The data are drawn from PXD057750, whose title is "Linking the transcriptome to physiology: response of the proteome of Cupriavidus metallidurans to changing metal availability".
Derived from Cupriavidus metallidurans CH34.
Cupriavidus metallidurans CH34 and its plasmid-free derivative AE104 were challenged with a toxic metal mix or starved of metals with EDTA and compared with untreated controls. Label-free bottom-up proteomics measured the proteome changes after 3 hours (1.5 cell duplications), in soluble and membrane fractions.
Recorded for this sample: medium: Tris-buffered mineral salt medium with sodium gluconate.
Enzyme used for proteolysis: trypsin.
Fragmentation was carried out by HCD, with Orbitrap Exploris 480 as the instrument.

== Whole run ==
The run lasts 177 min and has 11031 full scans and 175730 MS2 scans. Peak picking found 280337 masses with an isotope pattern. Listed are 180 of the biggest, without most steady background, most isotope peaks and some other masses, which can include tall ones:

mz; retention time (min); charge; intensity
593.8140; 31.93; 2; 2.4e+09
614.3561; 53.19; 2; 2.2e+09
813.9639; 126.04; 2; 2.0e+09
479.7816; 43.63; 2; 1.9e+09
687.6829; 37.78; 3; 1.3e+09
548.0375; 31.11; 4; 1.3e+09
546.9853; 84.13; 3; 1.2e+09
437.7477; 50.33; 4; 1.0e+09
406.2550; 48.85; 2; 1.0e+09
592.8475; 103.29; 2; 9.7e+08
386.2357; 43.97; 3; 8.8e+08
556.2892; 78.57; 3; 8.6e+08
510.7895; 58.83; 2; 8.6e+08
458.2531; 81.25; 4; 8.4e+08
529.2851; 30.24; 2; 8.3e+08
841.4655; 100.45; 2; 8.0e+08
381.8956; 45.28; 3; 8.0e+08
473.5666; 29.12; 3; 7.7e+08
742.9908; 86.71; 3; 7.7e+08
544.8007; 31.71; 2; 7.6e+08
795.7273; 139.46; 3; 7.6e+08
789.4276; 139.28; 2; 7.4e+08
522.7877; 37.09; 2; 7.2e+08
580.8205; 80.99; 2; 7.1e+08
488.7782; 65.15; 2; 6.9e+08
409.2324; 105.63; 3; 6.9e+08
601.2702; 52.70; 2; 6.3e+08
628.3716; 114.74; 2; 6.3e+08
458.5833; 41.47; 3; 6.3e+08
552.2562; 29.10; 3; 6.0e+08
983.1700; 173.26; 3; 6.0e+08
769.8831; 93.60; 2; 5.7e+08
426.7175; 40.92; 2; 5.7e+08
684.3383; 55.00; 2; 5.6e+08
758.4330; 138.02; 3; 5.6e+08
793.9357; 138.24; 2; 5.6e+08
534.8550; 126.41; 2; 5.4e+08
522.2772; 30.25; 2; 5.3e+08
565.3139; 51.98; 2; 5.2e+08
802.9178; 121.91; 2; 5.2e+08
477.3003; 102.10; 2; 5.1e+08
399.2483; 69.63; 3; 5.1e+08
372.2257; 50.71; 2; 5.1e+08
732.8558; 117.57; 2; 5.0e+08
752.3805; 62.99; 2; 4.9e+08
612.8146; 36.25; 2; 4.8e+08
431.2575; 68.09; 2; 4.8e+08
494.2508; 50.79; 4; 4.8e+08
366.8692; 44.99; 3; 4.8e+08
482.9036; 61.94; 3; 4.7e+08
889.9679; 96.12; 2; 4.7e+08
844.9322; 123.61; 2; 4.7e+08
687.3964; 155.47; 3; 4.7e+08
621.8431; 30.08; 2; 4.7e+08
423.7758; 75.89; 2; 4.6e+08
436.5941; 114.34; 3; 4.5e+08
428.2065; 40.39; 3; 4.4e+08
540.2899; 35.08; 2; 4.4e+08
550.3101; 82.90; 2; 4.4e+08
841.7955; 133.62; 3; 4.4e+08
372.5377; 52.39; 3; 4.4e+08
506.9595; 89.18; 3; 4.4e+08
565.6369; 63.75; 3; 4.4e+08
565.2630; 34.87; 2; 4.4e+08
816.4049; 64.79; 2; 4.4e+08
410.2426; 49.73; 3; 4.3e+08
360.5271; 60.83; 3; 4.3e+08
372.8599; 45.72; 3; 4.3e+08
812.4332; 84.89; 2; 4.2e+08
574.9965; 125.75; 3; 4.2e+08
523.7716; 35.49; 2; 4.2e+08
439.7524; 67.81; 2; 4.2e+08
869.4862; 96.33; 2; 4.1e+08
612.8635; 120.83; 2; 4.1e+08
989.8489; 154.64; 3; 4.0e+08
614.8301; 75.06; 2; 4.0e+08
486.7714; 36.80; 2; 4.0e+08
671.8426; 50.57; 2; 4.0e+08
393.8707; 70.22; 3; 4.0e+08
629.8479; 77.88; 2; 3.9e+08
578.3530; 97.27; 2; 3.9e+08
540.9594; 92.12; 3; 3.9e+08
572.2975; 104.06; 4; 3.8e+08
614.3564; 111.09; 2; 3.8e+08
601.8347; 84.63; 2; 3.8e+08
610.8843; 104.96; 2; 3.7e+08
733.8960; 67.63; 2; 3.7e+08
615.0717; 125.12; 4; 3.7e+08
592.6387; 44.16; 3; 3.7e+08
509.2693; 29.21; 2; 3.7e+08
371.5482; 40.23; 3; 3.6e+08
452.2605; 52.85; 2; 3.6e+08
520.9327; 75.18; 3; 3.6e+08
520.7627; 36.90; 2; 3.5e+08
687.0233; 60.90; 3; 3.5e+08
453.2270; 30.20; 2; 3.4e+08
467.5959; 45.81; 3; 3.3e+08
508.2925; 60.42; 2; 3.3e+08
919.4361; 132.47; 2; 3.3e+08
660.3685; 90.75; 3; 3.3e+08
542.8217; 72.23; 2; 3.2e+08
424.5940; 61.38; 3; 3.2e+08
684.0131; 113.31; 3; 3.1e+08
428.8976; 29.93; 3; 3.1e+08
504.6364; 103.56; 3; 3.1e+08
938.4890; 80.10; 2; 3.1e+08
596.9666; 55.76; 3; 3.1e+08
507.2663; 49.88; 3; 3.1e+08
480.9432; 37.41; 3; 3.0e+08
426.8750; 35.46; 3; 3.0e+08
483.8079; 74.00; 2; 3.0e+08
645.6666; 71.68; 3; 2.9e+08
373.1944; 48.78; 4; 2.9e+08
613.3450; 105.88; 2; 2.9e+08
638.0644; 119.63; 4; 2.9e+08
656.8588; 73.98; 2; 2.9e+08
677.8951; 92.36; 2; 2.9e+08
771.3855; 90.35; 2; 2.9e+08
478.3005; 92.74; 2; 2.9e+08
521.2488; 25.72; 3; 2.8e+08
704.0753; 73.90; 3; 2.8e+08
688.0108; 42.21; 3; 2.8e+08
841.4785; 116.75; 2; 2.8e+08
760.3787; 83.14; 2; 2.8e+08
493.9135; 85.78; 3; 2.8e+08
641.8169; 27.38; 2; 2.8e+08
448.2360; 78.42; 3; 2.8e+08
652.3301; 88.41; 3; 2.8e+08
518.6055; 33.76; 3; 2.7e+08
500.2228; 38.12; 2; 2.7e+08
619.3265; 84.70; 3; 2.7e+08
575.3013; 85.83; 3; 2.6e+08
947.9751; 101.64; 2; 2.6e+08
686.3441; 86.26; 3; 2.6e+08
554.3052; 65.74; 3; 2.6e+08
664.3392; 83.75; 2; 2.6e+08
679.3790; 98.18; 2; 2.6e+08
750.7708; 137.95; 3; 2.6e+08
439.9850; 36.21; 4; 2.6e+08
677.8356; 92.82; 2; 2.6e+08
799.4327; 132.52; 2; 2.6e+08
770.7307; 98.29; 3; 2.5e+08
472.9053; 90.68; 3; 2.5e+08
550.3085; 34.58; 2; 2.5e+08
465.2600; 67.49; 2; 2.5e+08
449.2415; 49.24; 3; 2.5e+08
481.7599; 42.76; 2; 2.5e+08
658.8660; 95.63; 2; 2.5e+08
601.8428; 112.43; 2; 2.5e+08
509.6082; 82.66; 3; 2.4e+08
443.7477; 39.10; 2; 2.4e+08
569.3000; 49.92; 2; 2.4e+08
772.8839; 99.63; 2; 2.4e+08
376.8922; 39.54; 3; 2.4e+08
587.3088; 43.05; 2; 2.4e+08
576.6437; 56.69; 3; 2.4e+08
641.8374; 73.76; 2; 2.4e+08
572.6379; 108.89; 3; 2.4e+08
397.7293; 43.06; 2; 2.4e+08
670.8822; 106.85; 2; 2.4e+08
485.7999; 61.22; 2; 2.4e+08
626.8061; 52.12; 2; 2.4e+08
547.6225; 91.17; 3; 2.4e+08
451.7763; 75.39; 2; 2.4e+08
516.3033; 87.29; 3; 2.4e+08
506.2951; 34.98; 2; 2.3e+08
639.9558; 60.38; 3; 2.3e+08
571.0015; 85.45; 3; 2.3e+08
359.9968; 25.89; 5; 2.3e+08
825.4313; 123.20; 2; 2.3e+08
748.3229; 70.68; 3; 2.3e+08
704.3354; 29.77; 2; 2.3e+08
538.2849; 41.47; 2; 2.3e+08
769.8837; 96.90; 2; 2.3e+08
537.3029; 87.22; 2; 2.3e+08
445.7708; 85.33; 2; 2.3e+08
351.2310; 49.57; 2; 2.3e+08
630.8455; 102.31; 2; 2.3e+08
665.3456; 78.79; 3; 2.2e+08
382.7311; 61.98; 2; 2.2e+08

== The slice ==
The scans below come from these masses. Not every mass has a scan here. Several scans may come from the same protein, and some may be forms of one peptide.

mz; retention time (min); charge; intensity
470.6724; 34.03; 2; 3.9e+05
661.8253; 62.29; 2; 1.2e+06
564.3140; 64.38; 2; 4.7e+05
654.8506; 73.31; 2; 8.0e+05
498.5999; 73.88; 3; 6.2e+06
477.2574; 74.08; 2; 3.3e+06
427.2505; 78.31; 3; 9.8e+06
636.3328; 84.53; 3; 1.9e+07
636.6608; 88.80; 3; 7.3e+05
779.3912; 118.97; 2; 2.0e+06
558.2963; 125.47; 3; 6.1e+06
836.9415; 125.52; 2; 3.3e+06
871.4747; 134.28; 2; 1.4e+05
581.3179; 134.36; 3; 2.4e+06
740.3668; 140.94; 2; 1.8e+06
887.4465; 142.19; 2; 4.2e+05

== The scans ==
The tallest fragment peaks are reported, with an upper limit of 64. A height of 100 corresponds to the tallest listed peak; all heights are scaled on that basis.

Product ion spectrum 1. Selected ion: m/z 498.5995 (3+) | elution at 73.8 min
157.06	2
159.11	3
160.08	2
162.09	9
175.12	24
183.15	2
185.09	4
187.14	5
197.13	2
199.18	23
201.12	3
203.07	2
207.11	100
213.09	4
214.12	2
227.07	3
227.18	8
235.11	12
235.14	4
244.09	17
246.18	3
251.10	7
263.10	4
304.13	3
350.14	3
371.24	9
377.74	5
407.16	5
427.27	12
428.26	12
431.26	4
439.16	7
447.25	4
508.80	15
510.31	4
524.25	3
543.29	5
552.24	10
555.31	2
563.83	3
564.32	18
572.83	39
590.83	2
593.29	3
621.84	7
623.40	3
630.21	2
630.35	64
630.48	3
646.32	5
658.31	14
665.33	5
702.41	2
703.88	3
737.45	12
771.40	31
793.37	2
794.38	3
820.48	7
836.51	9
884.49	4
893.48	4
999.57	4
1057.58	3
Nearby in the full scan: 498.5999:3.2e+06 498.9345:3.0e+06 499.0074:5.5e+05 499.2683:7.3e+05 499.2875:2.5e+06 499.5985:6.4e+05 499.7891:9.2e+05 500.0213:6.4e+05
Call: SFDQYVNLRPVR
Probability correct: 99%
Protein: D-malate dehydrogenase (decarboxylating) (ttuC, Q1LRD6)
Fragment ions:
157.06	2	none
159.11	3	none
160.08	2	none
162.09	9	none
175.12	24	y1
183.15	2	none
185.09	4	none
187.14	5	none
197.13	2	int. PV
199.18	23	none
201.12	3	none
203.07	2	none
207.11	100	a2
213.09	4	none
214.12	2	int. VN
227.07	3	none
227.18	8	none
235.11	12	b2
235.14	4	none
244.09	17	int. DQ
246.18	3	none
251.10	7	none
263.10	4	int. FD
304.13	3	none
350.14	3	b3
371.24	9	y3
377.74	5	y6(2+)
407.16	5	int. DQY
427.27	12	y7(2+)
428.26	12	none
431.26	4	none
439.16	7	none
447.25	4	none
508.80	15	y8(2+)
510.31	4	y4-NH3
524.25	3	none
543.29	5	none
552.24	10	none
555.31	2	none
563.83	3	none
564.32	18	y9-NH3(2+)
572.83	39	y9(2+)
590.83	2	none
593.29	3	none
621.84	7	y10-NH3(2+)
623.40	3	y5-NH3
630.21	2	none
630.35	64	y10(2+)
630.48	3	none
646.32	5	none
658.31	14	none
665.33	5	none
702.41	2	none
703.88	3	y11(2+)
737.45	12	y6-NH3
771.40	31	none
793.37	2	none
794.38	3	none
820.48	7	none
836.51	9	y7-NH3
884.49	4	none
893.48	4	none
999.57	4	y8-NH3
1057.58	3	none
Likely also present: HDDAIIEATVAAAAK, 3+, precursor 499.26. Ions: 431.26 y5 | 439.16 b4 | 552.24 b5 | 665.33 b6 | 702.41 y8

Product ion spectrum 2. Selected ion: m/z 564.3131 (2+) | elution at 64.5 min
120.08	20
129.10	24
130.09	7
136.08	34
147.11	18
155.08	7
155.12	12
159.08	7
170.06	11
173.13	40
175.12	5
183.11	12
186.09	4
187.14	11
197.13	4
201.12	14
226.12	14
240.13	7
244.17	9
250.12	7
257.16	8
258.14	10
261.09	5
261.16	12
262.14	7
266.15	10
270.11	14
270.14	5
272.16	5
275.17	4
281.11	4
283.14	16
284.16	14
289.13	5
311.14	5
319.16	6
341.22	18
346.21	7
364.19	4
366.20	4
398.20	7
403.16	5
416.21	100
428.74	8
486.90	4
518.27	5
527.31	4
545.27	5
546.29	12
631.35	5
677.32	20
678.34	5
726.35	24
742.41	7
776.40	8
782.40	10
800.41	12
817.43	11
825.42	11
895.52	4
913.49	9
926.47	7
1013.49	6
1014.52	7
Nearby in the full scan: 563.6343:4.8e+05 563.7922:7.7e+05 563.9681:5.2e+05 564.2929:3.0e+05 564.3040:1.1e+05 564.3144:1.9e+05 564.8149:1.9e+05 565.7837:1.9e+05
Call: ITGPQIAWNK
Probability correct: 90%
Protein: Heme-binding protein (Rmet_3631, Q1LH73)
Fragment ions:
120.08	20	none
129.10	24	y1-H2O
130.09	7	y1-NH3
136.08	34	none
147.11	18	y1
155.08	7	none
155.12	12	none
159.08	7	none
170.06	11	none
173.13	40	none
175.12	5	none
183.11	12	none
186.09	4	none
187.14	11	a2
197.13	4	b2-H2O
201.12	14	none
226.12	14	none
240.13	7	none
244.17	9	a3
250.12	7	none
257.16	8	none
258.14	10	none
261.09	5	none
261.16	12	y2
262.14	7	none
266.15	10	none
270.11	14	none
270.14	5	none
272.16	5	b3
275.17	4	none
281.11	4	none
283.14	16	none
284.16	14	none
289.13	5	none
311.14	5	none
319.16	6	none
341.22	18	none
346.21	7	none
364.19	4	none
366.20	4	none
398.20	7	none
403.16	5	none
416.21	100	none
428.74	8	y7(2+)
486.90	4	none
518.27	5	y4
527.31	4	none
545.27	5	none
546.29	12	none
631.35	5	y5
677.32	20	none
678.34	5	none
726.35	24	none
742.41	7	none
776.40	8	none
782.40	10	none
800.41	12	none
817.43	11	none
825.42	11	none
895.52	4	none
913.49	9	y8
926.47	7	none
1013.49	6	none
1014.52	7	y9
Likely also present: LSTVYFPGDK, 2+, precursor 563.79. Ions: 201.12 b2 | 262.14 y2 | 319.16 y3 | 416.21 y4 | 726.35 y6 | 825.42 y7 | 926.47 y8

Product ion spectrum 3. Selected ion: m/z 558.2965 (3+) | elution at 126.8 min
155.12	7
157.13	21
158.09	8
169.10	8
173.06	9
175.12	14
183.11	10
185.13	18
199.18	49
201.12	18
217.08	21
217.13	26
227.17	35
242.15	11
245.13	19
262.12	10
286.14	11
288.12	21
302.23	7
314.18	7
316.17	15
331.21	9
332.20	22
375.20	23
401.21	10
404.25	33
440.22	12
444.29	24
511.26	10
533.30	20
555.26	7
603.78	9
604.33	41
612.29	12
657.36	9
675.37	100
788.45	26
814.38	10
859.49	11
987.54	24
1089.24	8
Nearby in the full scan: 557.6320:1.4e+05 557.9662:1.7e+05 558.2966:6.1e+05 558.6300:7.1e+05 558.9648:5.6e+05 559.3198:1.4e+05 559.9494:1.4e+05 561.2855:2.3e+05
Call: GDLSEALGAAIAAETGVK
Probability correct: 99%
Protein: Succinyl-diaminopimelate desuccinylase (dapE, Q1LNH3)
Fragment ions:
155.12	7	none
157.13	21	none
158.09	8	none
169.10	8	none
173.06	9	b2
175.12	14	none
183.11	10	none
185.13	18	none
199.18	49	none
201.12	18	none
217.08	21	none
217.13	26	none
227.17	35	none
242.15	11	int. ALG
245.13	19	none
262.12	10	none
286.14	11	b3
288.12	21	int. SEA
302.23	7	none
314.18	7	none
316.17	15	none
331.21	9	none
332.20	22	none
375.20	23	none
401.21	10	none
404.25	33	y4
440.22	12	none
444.29	24	none
511.26	10	none
533.30	20	y5
555.26	7	none
603.78	9	none
604.33	41	y6
612.29	12	none
657.36	9	y7-H2O
675.37	100	y7
788.45	26	y8
814.38	10	b9
859.49	11	y9
987.54	24	y11
1089.24	8	none

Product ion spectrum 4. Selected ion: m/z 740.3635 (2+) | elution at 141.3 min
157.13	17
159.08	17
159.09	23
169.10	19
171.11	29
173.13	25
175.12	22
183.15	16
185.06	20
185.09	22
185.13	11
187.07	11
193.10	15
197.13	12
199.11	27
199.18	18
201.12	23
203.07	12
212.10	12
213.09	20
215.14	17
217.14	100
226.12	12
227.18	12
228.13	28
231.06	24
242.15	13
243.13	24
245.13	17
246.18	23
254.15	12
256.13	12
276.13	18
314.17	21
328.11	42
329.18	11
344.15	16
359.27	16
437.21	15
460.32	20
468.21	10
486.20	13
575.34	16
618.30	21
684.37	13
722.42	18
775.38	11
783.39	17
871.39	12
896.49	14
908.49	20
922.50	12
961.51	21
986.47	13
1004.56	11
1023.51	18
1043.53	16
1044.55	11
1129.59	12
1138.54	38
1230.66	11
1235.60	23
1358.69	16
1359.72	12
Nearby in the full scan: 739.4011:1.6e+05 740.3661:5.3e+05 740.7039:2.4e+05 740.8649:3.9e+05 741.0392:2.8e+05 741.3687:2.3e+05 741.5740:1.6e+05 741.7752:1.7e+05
Call: MLPDDWFDTLVK
Probability correct: 99%
Protein: D-malate dehydrogenase (decarboxylating) (ttuC, Q1LRD6)
Fragment ions:
157.13	17	none
159.08	17	none
159.09	23	immonium W
169.10	19	none
171.11	29	none
173.13	25	none
175.12	22	none
183.15	16	none
185.06	20	none
185.09	22	none
185.13	11	none
187.07	11	none
193.10	15	none
197.13	12	none
199.11	27	none
199.18	18	none
201.12	23	none
203.07	12	none
212.10	12	none
213.09	20	none
215.14	17	none
217.14	100	a2
226.12	12	none
227.18	12	none
228.13	28	none
231.06	24	none
242.15	13	none
243.13	24	none
245.13	17	b2
246.18	23	y2
254.15	12	none
256.13	12	none
276.13	18	none
314.17	21	none
328.11	42	int. PDD
329.18	11	none
344.15	16	none
359.27	16	y3
437.21	15	none
460.32	20	y4
468.21	10	none
486.20	13	none
575.34	16	y5
618.30	21	y10(2+)
684.37	13	none
722.42	18	y6
775.38	11	none
783.39	17	none
871.39	12	none
896.49	14	none
908.49	20	y7
922.50	12	none
961.51	21	none
986.47	13	none
1004.56	11	none
1023.51	18	y8
1043.53	16	none
1044.55	11	none
1129.59	12	none
1138.54	38	y9
1230.66	11	none
1235.60	23	y10
1358.69	16	none
1359.72	12	none

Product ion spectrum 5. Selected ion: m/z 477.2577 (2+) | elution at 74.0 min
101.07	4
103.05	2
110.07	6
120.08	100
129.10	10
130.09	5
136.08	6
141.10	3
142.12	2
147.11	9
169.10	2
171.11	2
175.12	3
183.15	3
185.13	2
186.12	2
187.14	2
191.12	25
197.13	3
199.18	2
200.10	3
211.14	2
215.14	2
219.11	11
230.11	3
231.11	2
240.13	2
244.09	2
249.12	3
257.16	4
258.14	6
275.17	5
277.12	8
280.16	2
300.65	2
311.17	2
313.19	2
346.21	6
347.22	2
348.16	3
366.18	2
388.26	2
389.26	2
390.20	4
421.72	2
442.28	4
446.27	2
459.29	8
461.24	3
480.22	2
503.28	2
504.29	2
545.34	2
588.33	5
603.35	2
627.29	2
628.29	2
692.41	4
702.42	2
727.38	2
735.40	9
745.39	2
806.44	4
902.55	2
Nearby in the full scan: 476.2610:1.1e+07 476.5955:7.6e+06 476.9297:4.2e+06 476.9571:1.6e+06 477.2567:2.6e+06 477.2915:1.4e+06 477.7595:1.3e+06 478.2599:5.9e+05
Call: FAFELAQK
Probability correct: 99%
Protein: D-malate dehydrogenase (decarboxylating) (ttuC, Q1LRD6)
Fragment ions:
101.07	4	immonium Q
103.05	2	none
110.07	6	none
120.08	100	immonium F
129.10	10	y1-H2O
130.09	5	y1-NH3
136.08	6	none
141.10	3	none
142.12	2	none
147.11	9	y1
169.10	2	none
171.11	2	none
175.12	3	none
183.15	3	none
185.13	2	int. LA
186.12	2	none
187.14	2	none
191.12	25	a2
197.13	3	none
199.18	2	none
200.10	3	int. AQ
211.14	2	none
215.14	2	none
219.11	11	b2
230.11	3	none
231.11	2	none
240.13	2	none
244.09	2	none
249.12	3	int. FE-CO
257.16	4	y2-H2O
258.14	6	y2-NH3
275.17	5	y2
277.12	8	int. FE
280.16	2	none
300.65	2	none
311.17	2	none
313.19	2	none
346.21	6	y3
347.22	2	none
348.16	3	int. AFE
366.18	2	b3
388.26	2	none
389.26	2	none
390.20	4	int. FEL
421.72	2	none
442.28	4	none
446.27	2	none
459.29	8	y4
461.24	3	int. AFEL
480.22	2	none
503.28	2	none
504.29	2	none
545.34	2	none
588.33	5	y5
603.35	2	none
627.29	2	none
628.29	2	none
692.41	4	none
702.42	2	none
727.38	2	none
735.40	9	y6
745.39	2	none
806.44	4	y7
902.55	2	none

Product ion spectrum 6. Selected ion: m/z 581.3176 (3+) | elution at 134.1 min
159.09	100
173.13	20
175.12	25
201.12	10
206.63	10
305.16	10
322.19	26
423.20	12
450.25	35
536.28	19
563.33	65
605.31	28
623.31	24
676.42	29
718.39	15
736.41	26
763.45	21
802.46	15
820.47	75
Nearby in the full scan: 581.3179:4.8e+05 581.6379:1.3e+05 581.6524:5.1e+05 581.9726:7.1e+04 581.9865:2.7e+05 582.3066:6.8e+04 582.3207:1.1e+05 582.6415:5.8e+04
Call: IADHVSLWGSLLQFR
Probability correct: 99%
Protein: D-malate dehydrogenase (decarboxylating) (ttuC, Q1LRD6)
Fragment ions:
159.09	100	immonium W
173.13	20	int. SL-CO
175.12	25	y1
201.12	10	int. SL
206.63	10	none
305.16	10	y2-NH3
322.19	26	y2
423.20	12	int. ADHV
450.25	35	y3
536.28	19	b5
563.33	65	y4
605.31	28	b6-H2O
623.31	24	b6
676.42	29	y5
718.39	15	b7-H2O
736.41	26	b7
763.45	21	y6
802.46	15	y7-H2O
820.47	75	y7

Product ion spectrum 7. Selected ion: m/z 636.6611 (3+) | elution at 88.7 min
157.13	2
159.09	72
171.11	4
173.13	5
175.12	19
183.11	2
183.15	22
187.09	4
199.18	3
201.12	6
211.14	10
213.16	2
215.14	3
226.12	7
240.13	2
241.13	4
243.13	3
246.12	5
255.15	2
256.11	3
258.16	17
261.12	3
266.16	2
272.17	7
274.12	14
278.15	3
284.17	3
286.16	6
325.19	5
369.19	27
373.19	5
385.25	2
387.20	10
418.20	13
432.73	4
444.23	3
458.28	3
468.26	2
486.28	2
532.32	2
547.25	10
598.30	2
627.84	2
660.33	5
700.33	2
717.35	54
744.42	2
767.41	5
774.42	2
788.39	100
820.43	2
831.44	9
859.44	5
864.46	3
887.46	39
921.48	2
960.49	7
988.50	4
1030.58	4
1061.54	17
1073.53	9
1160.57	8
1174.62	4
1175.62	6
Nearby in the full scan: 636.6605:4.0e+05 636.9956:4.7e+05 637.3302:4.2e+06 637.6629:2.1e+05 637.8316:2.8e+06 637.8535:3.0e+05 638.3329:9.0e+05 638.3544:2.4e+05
Call: IC(+57.02)PQVIEFGPPN(+0.98)ASIHK
Probability correct: 45%
Could also be: something else [55%]
Protein: Succinyl-diaminopimelate desuccinylase (dapE, Q1LNH3), if the peptide is right
Fragment ions:
157.13	2	none
159.09	72	none
171.11	4	none
173.13	5	none
175.12	19	none
183.11	2	none
183.15	22	none
187.09	4	none
199.18	3	none
201.12	6	none
211.14	10	none
213.16	2	none
215.14	3	none
226.12	7	none
240.13	2	none
241.13	4	none
243.13	3	none
246.12	5	a2
255.15	2	none
256.11	3	b2-H2O
258.16	17	none
261.12	3	none
266.16	2	y2-H2O
272.17	7	none
274.12	14	b2
278.15	3	none
284.17	3	y2
286.16	6	none
325.19	5	none
369.19	27	none
373.19	5	none
385.25	2	none
387.20	10	none
418.20	13	none
432.73	4	y8(2+)
444.23	3	none
458.28	3	none
468.26	2	none
486.28	2	none
532.32	2	none
547.25	10	none
598.30	2	b5
627.84	2	none
660.33	5	none
700.33	2	none
717.35	54	none
744.42	2	none
767.41	5	y7
774.42	2	none
788.39	100	none
820.43	2	none
831.44	9	none
859.44	5	none
864.46	3	y8
887.46	39	none
921.48	2	y9
960.49	7	none
988.50	4	none
1030.58	4	none
1061.54	17	none
1073.53	9	none
1160.57	8	none
1174.62	4	none
1175.62	6	none

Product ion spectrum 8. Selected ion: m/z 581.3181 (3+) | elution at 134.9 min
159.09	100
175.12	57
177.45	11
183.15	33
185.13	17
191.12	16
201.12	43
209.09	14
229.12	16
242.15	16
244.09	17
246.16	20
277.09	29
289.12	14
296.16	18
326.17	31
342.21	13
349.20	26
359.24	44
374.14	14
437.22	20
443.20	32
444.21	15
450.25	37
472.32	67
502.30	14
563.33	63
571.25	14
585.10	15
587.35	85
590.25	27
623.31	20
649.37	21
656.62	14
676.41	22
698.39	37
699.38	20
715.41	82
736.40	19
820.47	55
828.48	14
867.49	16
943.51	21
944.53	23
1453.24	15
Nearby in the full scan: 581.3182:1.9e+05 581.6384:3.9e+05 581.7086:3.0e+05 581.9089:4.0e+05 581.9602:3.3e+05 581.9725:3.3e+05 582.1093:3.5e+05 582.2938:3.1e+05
Same precursor as scan 6. Shared peaks include that scan's b6, b7, y1, y3, y4, y5 and y7.
Call: IADHVSLWGSLLQFR
Probability correct: 99%
Protein: D-malate dehydrogenase (decarboxylating) (ttuC, Q1LRD6)
Fragment ions:
159.09	100	immonium W
175.12	57	y1
177.45	11	none
183.15	33	none
185.13	17	b2
191.12	16	none
201.12	43	none
209.09	14	none
229.12	16	none
242.15	16	none
244.09	17	none
246.16	20	none
277.09	29	none
289.12	14	none
296.16	18	none
326.17	31	none
342.21	13	none
349.20	26	none
359.24	44	none
374.14	14	none
437.22	20	b4
443.20	32	none
444.21	15	none
450.25	37	y3
472.32	67	none
502.30	14	int. LLQF
563.33	63	y4
571.25	14	none
585.10	15	none
587.35	85	none
590.25	27	none
623.31	20	b6
649.37	21	none
656.62	14	none
676.41	22	y5
698.39	37	none
699.38	20	none
715.41	82	none
736.40	19	b7
820.47	55	y7
828.48	14	none
867.49	16	none
943.51	21	none
944.53	23	none
1453.24	15	none

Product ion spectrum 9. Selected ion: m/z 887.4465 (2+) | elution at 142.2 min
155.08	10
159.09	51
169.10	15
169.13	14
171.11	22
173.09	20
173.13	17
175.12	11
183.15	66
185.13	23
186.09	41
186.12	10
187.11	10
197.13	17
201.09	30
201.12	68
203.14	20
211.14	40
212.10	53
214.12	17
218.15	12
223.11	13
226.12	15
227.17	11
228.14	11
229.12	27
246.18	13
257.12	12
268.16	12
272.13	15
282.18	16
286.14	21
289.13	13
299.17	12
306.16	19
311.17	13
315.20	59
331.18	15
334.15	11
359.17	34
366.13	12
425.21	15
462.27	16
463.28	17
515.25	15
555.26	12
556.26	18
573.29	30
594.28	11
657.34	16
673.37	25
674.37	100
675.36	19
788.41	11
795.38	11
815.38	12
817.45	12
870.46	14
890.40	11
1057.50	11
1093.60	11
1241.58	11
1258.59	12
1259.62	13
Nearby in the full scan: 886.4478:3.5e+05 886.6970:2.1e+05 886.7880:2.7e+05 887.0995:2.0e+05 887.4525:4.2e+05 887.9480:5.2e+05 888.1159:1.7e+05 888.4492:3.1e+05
Call: DIGGTASTADLGQAIAEAL
Probability correct: 90%
Protein: D-malate dehydrogenase (decarboxylating) (ttuC, Q1LRD6)
Fragment ions:
155.08	10	none
159.09	51	none
169.10	15	none
169.13	14	none
171.11	22	none
173.09	20	none
173.13	17	none
175.12	11	none
183.15	66	none
185.13	23	y2-H2O
186.09	41	none
186.12	10	none
187.11	10	none
197.13	17	none
201.09	30	none
201.12	68	a2
203.14	20	y2
211.14	40	none
212.10	53	none
214.12	17	none
218.15	12	none
223.11	13	none
226.12	15	none
227.17	11	none
228.14	11	none
229.12	27	b2
246.18	13	none
257.12	12	none
268.16	12	none
272.13	15	none
282.18	16	none
286.14	21	b3
289.13	13	none
299.17	12	none
306.16	19	none
311.17	13	none
315.20	59	none
331.18	15	none
334.15	11	none
359.17	34	none
366.13	12	none
425.21	15	none
462.27	16	none
463.28	17	none
515.25	15	none
555.26	12	none
556.26	18	none
573.29	30	none
594.28	11	none
657.34	16	none
673.37	25	none
674.37	100	none
675.36	19	none
788.41	11	none
795.38	11	none
815.38	12	none
817.45	12	none
870.46	14	none
890.40	11	none
1057.50	11	none
1093.60	11	none
1241.58	11	none
1258.59	12	b14
1259.62	13	none

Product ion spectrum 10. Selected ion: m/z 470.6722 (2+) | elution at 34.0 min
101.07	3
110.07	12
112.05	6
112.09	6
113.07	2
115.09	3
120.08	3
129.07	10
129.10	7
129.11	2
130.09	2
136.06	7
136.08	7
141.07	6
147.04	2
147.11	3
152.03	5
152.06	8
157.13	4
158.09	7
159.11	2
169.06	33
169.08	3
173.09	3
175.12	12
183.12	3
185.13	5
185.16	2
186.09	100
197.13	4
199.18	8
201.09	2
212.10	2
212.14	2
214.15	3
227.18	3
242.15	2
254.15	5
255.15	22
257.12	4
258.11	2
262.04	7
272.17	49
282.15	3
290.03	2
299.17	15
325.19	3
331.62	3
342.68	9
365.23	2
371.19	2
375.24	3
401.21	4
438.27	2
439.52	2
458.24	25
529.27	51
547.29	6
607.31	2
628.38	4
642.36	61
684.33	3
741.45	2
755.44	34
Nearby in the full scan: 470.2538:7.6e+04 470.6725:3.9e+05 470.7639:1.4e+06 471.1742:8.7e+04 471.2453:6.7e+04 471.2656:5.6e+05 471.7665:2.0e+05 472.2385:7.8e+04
Call: no peptide assigned
Several fragments fit a peptide of similar m/z: GQILAGEPR, 2+, precursor 470.76. Ions: 175.12 y1 | 186.09 b2 | 272.17 y2 | 299.17 b3 | 401.21 y3 | 458.24 y4 | 529.27 y5 | 642.36 y6 | 755.44 y7

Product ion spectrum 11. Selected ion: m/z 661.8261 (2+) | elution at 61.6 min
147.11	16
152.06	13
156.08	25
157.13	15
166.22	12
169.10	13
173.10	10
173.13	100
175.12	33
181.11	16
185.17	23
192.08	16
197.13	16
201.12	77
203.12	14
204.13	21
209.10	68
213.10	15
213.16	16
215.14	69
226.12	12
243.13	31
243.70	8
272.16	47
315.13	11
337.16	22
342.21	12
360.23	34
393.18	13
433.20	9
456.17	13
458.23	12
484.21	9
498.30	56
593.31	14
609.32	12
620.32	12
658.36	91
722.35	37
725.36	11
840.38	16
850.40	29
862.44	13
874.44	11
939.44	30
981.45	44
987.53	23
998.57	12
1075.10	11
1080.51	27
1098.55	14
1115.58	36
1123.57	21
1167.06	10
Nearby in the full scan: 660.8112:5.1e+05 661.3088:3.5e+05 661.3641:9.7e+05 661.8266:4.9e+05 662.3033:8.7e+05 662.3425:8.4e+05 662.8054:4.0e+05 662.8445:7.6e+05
Call: EIVMQETVMSR
Probability correct: 99%
Protein: D-malate dehydrogenase (decarboxylating) (ttuC, Q1LRD6)
Fragment ions:
147.11	16	none
152.06	13	none
156.08	25	none
157.13	15	none
166.22	12	none
169.10	13	none
173.10	10	none
173.13	100	none
175.12	33	y1
181.11	16	none
185.17	23	none
192.08	16	none
197.13	16	none
201.12	77	none
203.12	14	none
204.13	21	none
209.10	68	none
213.10	15	none
213.16	16	none
215.14	69	a2
226.12	12	none
243.13	31	b2
243.70	8	none
272.16	47	none
315.13	11	none
337.16	22	none
342.21	12	b3
360.23	34	none
393.18	13	y3
433.20	9	none
456.17	13	none
458.23	12	int. QETV
484.21	9	none
498.30	56	none
593.31	14	y5
609.32	12	none
620.32	12	none
658.36	91	none
722.35	37	y6
725.36	11	none
840.38	16	none
850.40	29	y7
862.44	13	none
874.44	11	none
939.44	30	none
981.45	44	y8
987.53	23	none
998.57	12	none
1075.10	11	none
1080.51	27	y9
1098.55	14	none
1115.58	36	none
1123.57	21	none
1167.06	10	none

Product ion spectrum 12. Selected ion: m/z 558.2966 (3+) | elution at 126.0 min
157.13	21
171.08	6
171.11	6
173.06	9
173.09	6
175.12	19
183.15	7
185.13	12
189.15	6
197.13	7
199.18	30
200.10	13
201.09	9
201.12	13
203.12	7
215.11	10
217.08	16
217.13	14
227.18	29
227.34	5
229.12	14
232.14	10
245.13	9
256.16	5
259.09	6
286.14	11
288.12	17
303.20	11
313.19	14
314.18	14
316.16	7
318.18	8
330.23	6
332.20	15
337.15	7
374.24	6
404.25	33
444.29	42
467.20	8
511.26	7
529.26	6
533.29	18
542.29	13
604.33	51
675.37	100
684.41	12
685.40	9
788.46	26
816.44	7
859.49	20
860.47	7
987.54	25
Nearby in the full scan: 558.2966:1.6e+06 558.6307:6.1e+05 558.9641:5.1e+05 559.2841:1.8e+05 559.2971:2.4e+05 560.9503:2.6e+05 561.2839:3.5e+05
Same precursor as scan 3. Shared peaks include scan 3's b3, y4, y5, y6, y7, y8, y9 and y11.
Call: GDLSEALGAAIAAETGVK
Probability correct: 99%
Protein: Succinyl-diaminopimelate desuccinylase (dapE, Q1LNH3)
Fragment ions:
157.13	21	none
171.08	6	none
171.11	6	none
173.06	9	b2
173.09	6	none
175.12	19	none
183.15	7	none
185.13	12	none
189.15	6	none
197.13	7	none
199.18	30	none
200.10	13	int. GAA
201.09	9	none
201.12	13	none
203.12	7	none
215.11	10	none
217.08	16	none
217.13	14	none
227.18	29	none
227.34	5	none
229.12	14	none
232.14	10	none
245.13	9	none
256.16	5	int. AAI
259.09	6	none
286.14	11	b3
288.12	17	int. SEA
303.20	11	y3
313.19	14	int. ALGA
314.18	14	none
316.16	7	none
318.18	8	none
330.23	6	none
332.20	15	none
337.15	7	none
374.24	6	none
404.25	33	y4
444.29	42	none
467.20	8	none
511.26	7	none
529.26	6	none
533.29	18	y5
542.29	13	none
604.33	51	y6
675.37	100	y7
684.41	12	none
685.40	9	none
788.46	26	y8
816.44	7	none
859.49	20	y9
860.47	7	none
987.54	25	y11

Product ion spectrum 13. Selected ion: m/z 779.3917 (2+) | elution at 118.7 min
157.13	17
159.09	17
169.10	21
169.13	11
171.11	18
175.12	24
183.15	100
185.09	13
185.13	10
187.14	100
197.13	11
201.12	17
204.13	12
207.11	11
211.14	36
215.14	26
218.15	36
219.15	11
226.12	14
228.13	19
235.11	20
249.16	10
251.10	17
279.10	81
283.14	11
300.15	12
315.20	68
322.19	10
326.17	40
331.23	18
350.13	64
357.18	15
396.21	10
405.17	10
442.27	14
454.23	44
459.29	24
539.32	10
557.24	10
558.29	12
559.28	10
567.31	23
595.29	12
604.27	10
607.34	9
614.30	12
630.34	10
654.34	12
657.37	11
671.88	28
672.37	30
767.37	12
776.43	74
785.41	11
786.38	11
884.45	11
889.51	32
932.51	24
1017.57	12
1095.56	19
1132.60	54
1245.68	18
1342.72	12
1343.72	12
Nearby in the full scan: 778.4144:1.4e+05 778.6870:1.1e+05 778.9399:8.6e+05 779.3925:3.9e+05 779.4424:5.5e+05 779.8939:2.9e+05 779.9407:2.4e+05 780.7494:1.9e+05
Call: YDAIYFGAVGWPAK
Probability correct: 99%
Protein: D-malate dehydrogenase (decarboxylating) (ttuC, Q1LRD6)
Fragment ions:
157.13	17	none
159.09	17	immonium W
169.10	21	none
169.13	11	none
171.11	18	none
175.12	24	none
183.15	100	none
185.09	13	none
185.13	10	none
187.14	100	none
197.13	11	none
201.12	17	y2-NH3
204.13	12	none
207.11	11	none
211.14	36	none
215.14	26	none
218.15	36	y2
219.15	11	none
226.12	14	none
228.13	19	int. GAV
235.11	20	none
249.16	10	none
251.10	17	a2
279.10	81	b2
283.14	11	none
300.15	12	int. DAI
315.20	68	y3
322.19	10	none
326.17	40	none
331.23	18	none
350.13	64	b3
357.18	15	none
396.21	10	none
405.17	10	none
442.27	14	none
454.23	44	none
459.29	24	none
539.32	10	none
557.24	10	none
558.29	12	none
559.28	10	none
567.31	23	none
595.29	12	none
604.27	10	none
607.34	9	none
614.30	12	none
630.34	10	none
654.34	12	none
657.37	11	y6
671.88	28	none
672.37	30	none
767.37	12	none
776.43	74	none
785.41	11	none
786.38	11	none
884.45	11	none
889.51	32	none
932.51	24	y9
1017.57	12	none
1095.56	19	y10
1132.60	54	none
1245.68	18	none
1342.72	12	none
1343.72	12	none

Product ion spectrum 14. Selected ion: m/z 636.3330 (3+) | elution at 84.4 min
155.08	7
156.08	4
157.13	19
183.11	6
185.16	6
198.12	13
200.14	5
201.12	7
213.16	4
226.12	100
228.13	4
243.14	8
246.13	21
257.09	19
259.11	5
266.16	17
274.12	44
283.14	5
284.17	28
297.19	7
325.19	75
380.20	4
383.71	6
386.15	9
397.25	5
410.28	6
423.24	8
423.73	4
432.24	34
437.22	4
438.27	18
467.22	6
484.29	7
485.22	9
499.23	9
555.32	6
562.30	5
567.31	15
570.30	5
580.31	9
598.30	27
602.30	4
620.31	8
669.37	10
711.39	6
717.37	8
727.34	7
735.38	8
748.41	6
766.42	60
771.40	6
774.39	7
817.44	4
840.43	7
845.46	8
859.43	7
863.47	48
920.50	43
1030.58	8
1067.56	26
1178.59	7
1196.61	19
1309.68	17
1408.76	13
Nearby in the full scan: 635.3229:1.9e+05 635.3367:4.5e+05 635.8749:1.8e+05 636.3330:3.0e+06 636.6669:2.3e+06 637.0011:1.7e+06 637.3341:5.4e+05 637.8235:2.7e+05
Call: IC(+57.02)PQVIEFGPPNASIHK
Probability correct: 99%
Protein: Succinyl-diaminopimelate desuccinylase (dapE, Q1LNH3)
Fragment ions:
155.08	7	int. GP
156.08	4	none
157.13	19	none
183.11	6	int. SI-H2O
185.16	6	int. VI-CO
198.12	13	int. PQ-CO
200.14	5	int. QV-CO
201.12	7	int. SI
213.16	4	int. VI
226.12	100	int. PQ
228.13	4	int. QV
243.14	8	int. IE
246.13	21	a2
257.09	19	none
259.11	5	none
266.16	17	y2-H2O
274.12	44	b2
283.14	5	int. PNA
284.17	28	y2
297.19	7	none
325.19	75	int. PQV
380.20	4	int. PPNA
383.71	6	y7(2+)
386.15	9	int. C(+57.02)PQ
397.25	5	y3
410.28	6	none
423.24	8	y8-H2O(2+)
423.73	4	y8-NH3(2+)
432.24	34	y8(2+)
437.22	4	none
438.27	18	int. PQVI
467.22	6	int. PPNAS
484.29	7	y4
485.22	9	int. C(+57.02)PQV
499.23	9	b4
555.32	6	y5
562.30	5	none
567.31	15	int. PQVIE
570.30	5	a5
580.31	9	int. PPNASI
598.30	27	b5
602.30	4	none
620.31	8	int. PNASIH
669.37	10	y6
711.39	6	b6
717.37	8	none
727.34	7	none
735.38	8	none
748.41	6	y7-H2O
766.42	60	y7
771.40	6	none
774.39	7	none
817.44	4	y15(2+)
840.43	7	b7
845.46	8	y8-H2O
859.43	7	none
863.47	48	y8
920.50	43	y9
1030.58	8	none
1067.56	26	y10
1178.59	7	y11-H2O
1196.61	19	y11
1309.68	17	y12
1408.76	13	y13

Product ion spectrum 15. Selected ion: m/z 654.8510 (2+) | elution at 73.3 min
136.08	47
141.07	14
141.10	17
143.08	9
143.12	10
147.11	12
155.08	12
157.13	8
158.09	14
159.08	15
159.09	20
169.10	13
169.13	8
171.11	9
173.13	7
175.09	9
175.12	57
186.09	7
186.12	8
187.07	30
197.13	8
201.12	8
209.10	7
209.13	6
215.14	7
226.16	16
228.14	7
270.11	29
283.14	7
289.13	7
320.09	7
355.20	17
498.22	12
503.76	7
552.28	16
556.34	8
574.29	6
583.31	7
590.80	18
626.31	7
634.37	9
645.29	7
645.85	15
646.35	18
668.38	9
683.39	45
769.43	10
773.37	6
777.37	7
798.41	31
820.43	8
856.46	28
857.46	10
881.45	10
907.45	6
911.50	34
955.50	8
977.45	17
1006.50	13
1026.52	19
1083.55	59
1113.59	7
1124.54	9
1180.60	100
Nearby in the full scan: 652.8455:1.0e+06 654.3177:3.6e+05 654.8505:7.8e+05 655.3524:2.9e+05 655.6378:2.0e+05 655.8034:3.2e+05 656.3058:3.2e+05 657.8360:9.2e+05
Call: KPGDIDFYVVR
Probability correct: 99%
Protein: D-malate dehydrogenase (decarboxylating) (ttuC, Q1LRD6)
Fragment ions:
136.08	47	immonium Y
141.07	14	none
141.10	17	none
143.08	9	none
143.12	10	none
147.11	12	none
155.08	12	int. PG
157.13	8	none
158.09	14	y1-NH3
159.08	15	none
159.09	20	none
169.10	13	none
169.13	8	none
171.11	9	none
173.13	7	none
175.09	9	none
175.12	57	y1
186.09	7	none
186.12	8	none
187.07	30	none
197.13	8	none
201.12	8	none
209.10	7	none
209.13	6	b2-NH3
215.14	7	none
226.16	16	b2
228.14	7	none
270.11	29	int. PGD
283.14	7	none
289.13	7	none
320.09	7	none
355.20	17	none
498.22	12	int. PGDID
503.76	7	none
552.28	16	none
556.34	8	none
574.29	6	none
583.31	7	none
590.80	18	y10(2+)
626.31	7	none
634.37	9	none
645.29	7	int. PGDIDF
645.85	15	precursor-H2O(2+)
646.35	18	precursor-H2O(2+)+i
668.38	9	none
683.39	45	y5
769.43	10	none
773.37	6	none
777.37	7	none
798.41	31	y6
820.43	8	none
856.46	28	none
857.46	10	none
881.45	10	none
907.45	6	none
911.50	34	y7
955.50	8	none
977.45	17	none
1006.50	13	none
1026.52	19	y8
1083.55	59	y9
1113.59	7	none
1124.54	9	none
1180.60	100	y10

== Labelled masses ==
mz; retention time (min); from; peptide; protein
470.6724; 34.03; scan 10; unassigned; -
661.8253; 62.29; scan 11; EIVMQETVMSR; ttuC
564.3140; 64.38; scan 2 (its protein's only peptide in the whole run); ITGPQIAWNK; Heme-binding protein (Q1LH73) (rests on one peptide)
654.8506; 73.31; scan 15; KPGDIDFYVVR; ttuC
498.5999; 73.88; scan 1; SFDQYVNLRPVR; ttuC
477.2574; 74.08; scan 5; FAFELAQK; ttuC
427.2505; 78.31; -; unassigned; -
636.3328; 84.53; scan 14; IC(+57.02)PQVIEFGPPNASIHK; dapE
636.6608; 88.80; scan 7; IC(+57.02)PQVIEFGPPN(+0.98)ASIHK (only a guess); dapE, if the peptide is right
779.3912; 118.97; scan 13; YDAIYFGAVGWPAK; ttuC
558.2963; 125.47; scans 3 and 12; GDLSEALGAAIAAETGVK; dapE
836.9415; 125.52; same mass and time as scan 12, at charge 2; GDLSEALGAAIAAETGVK; dapE
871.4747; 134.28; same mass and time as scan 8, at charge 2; IADHVSLWGSLLQFR; ttuC
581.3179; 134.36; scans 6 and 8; IADHVSLWGSLLQFR; ttuC
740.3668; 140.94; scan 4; MLPDDWFDTLVK; ttuC
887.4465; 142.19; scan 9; DIGGTASTADLGQAIAEAL; ttuC

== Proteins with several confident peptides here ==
- Scans 1, 4, 5, 6, 8, 9, 11, 13 and 15: 8 peptides of D-malate dehydrogenase (decarboxylating) (ttuC, Q1LRD6). These scans cover residues 31-71, 73-84, 97-107, 128-138, 147-154 and 314-332 of its 332 residues.
- Scans 3, 12 and 14: 2 peptides of Succinyl-diaminopimelate desuccinylase (dapE, Q1LNH3). These scans cover residues 306-323 and 341-357 of its 383 residues. Scan 7 may belong here too.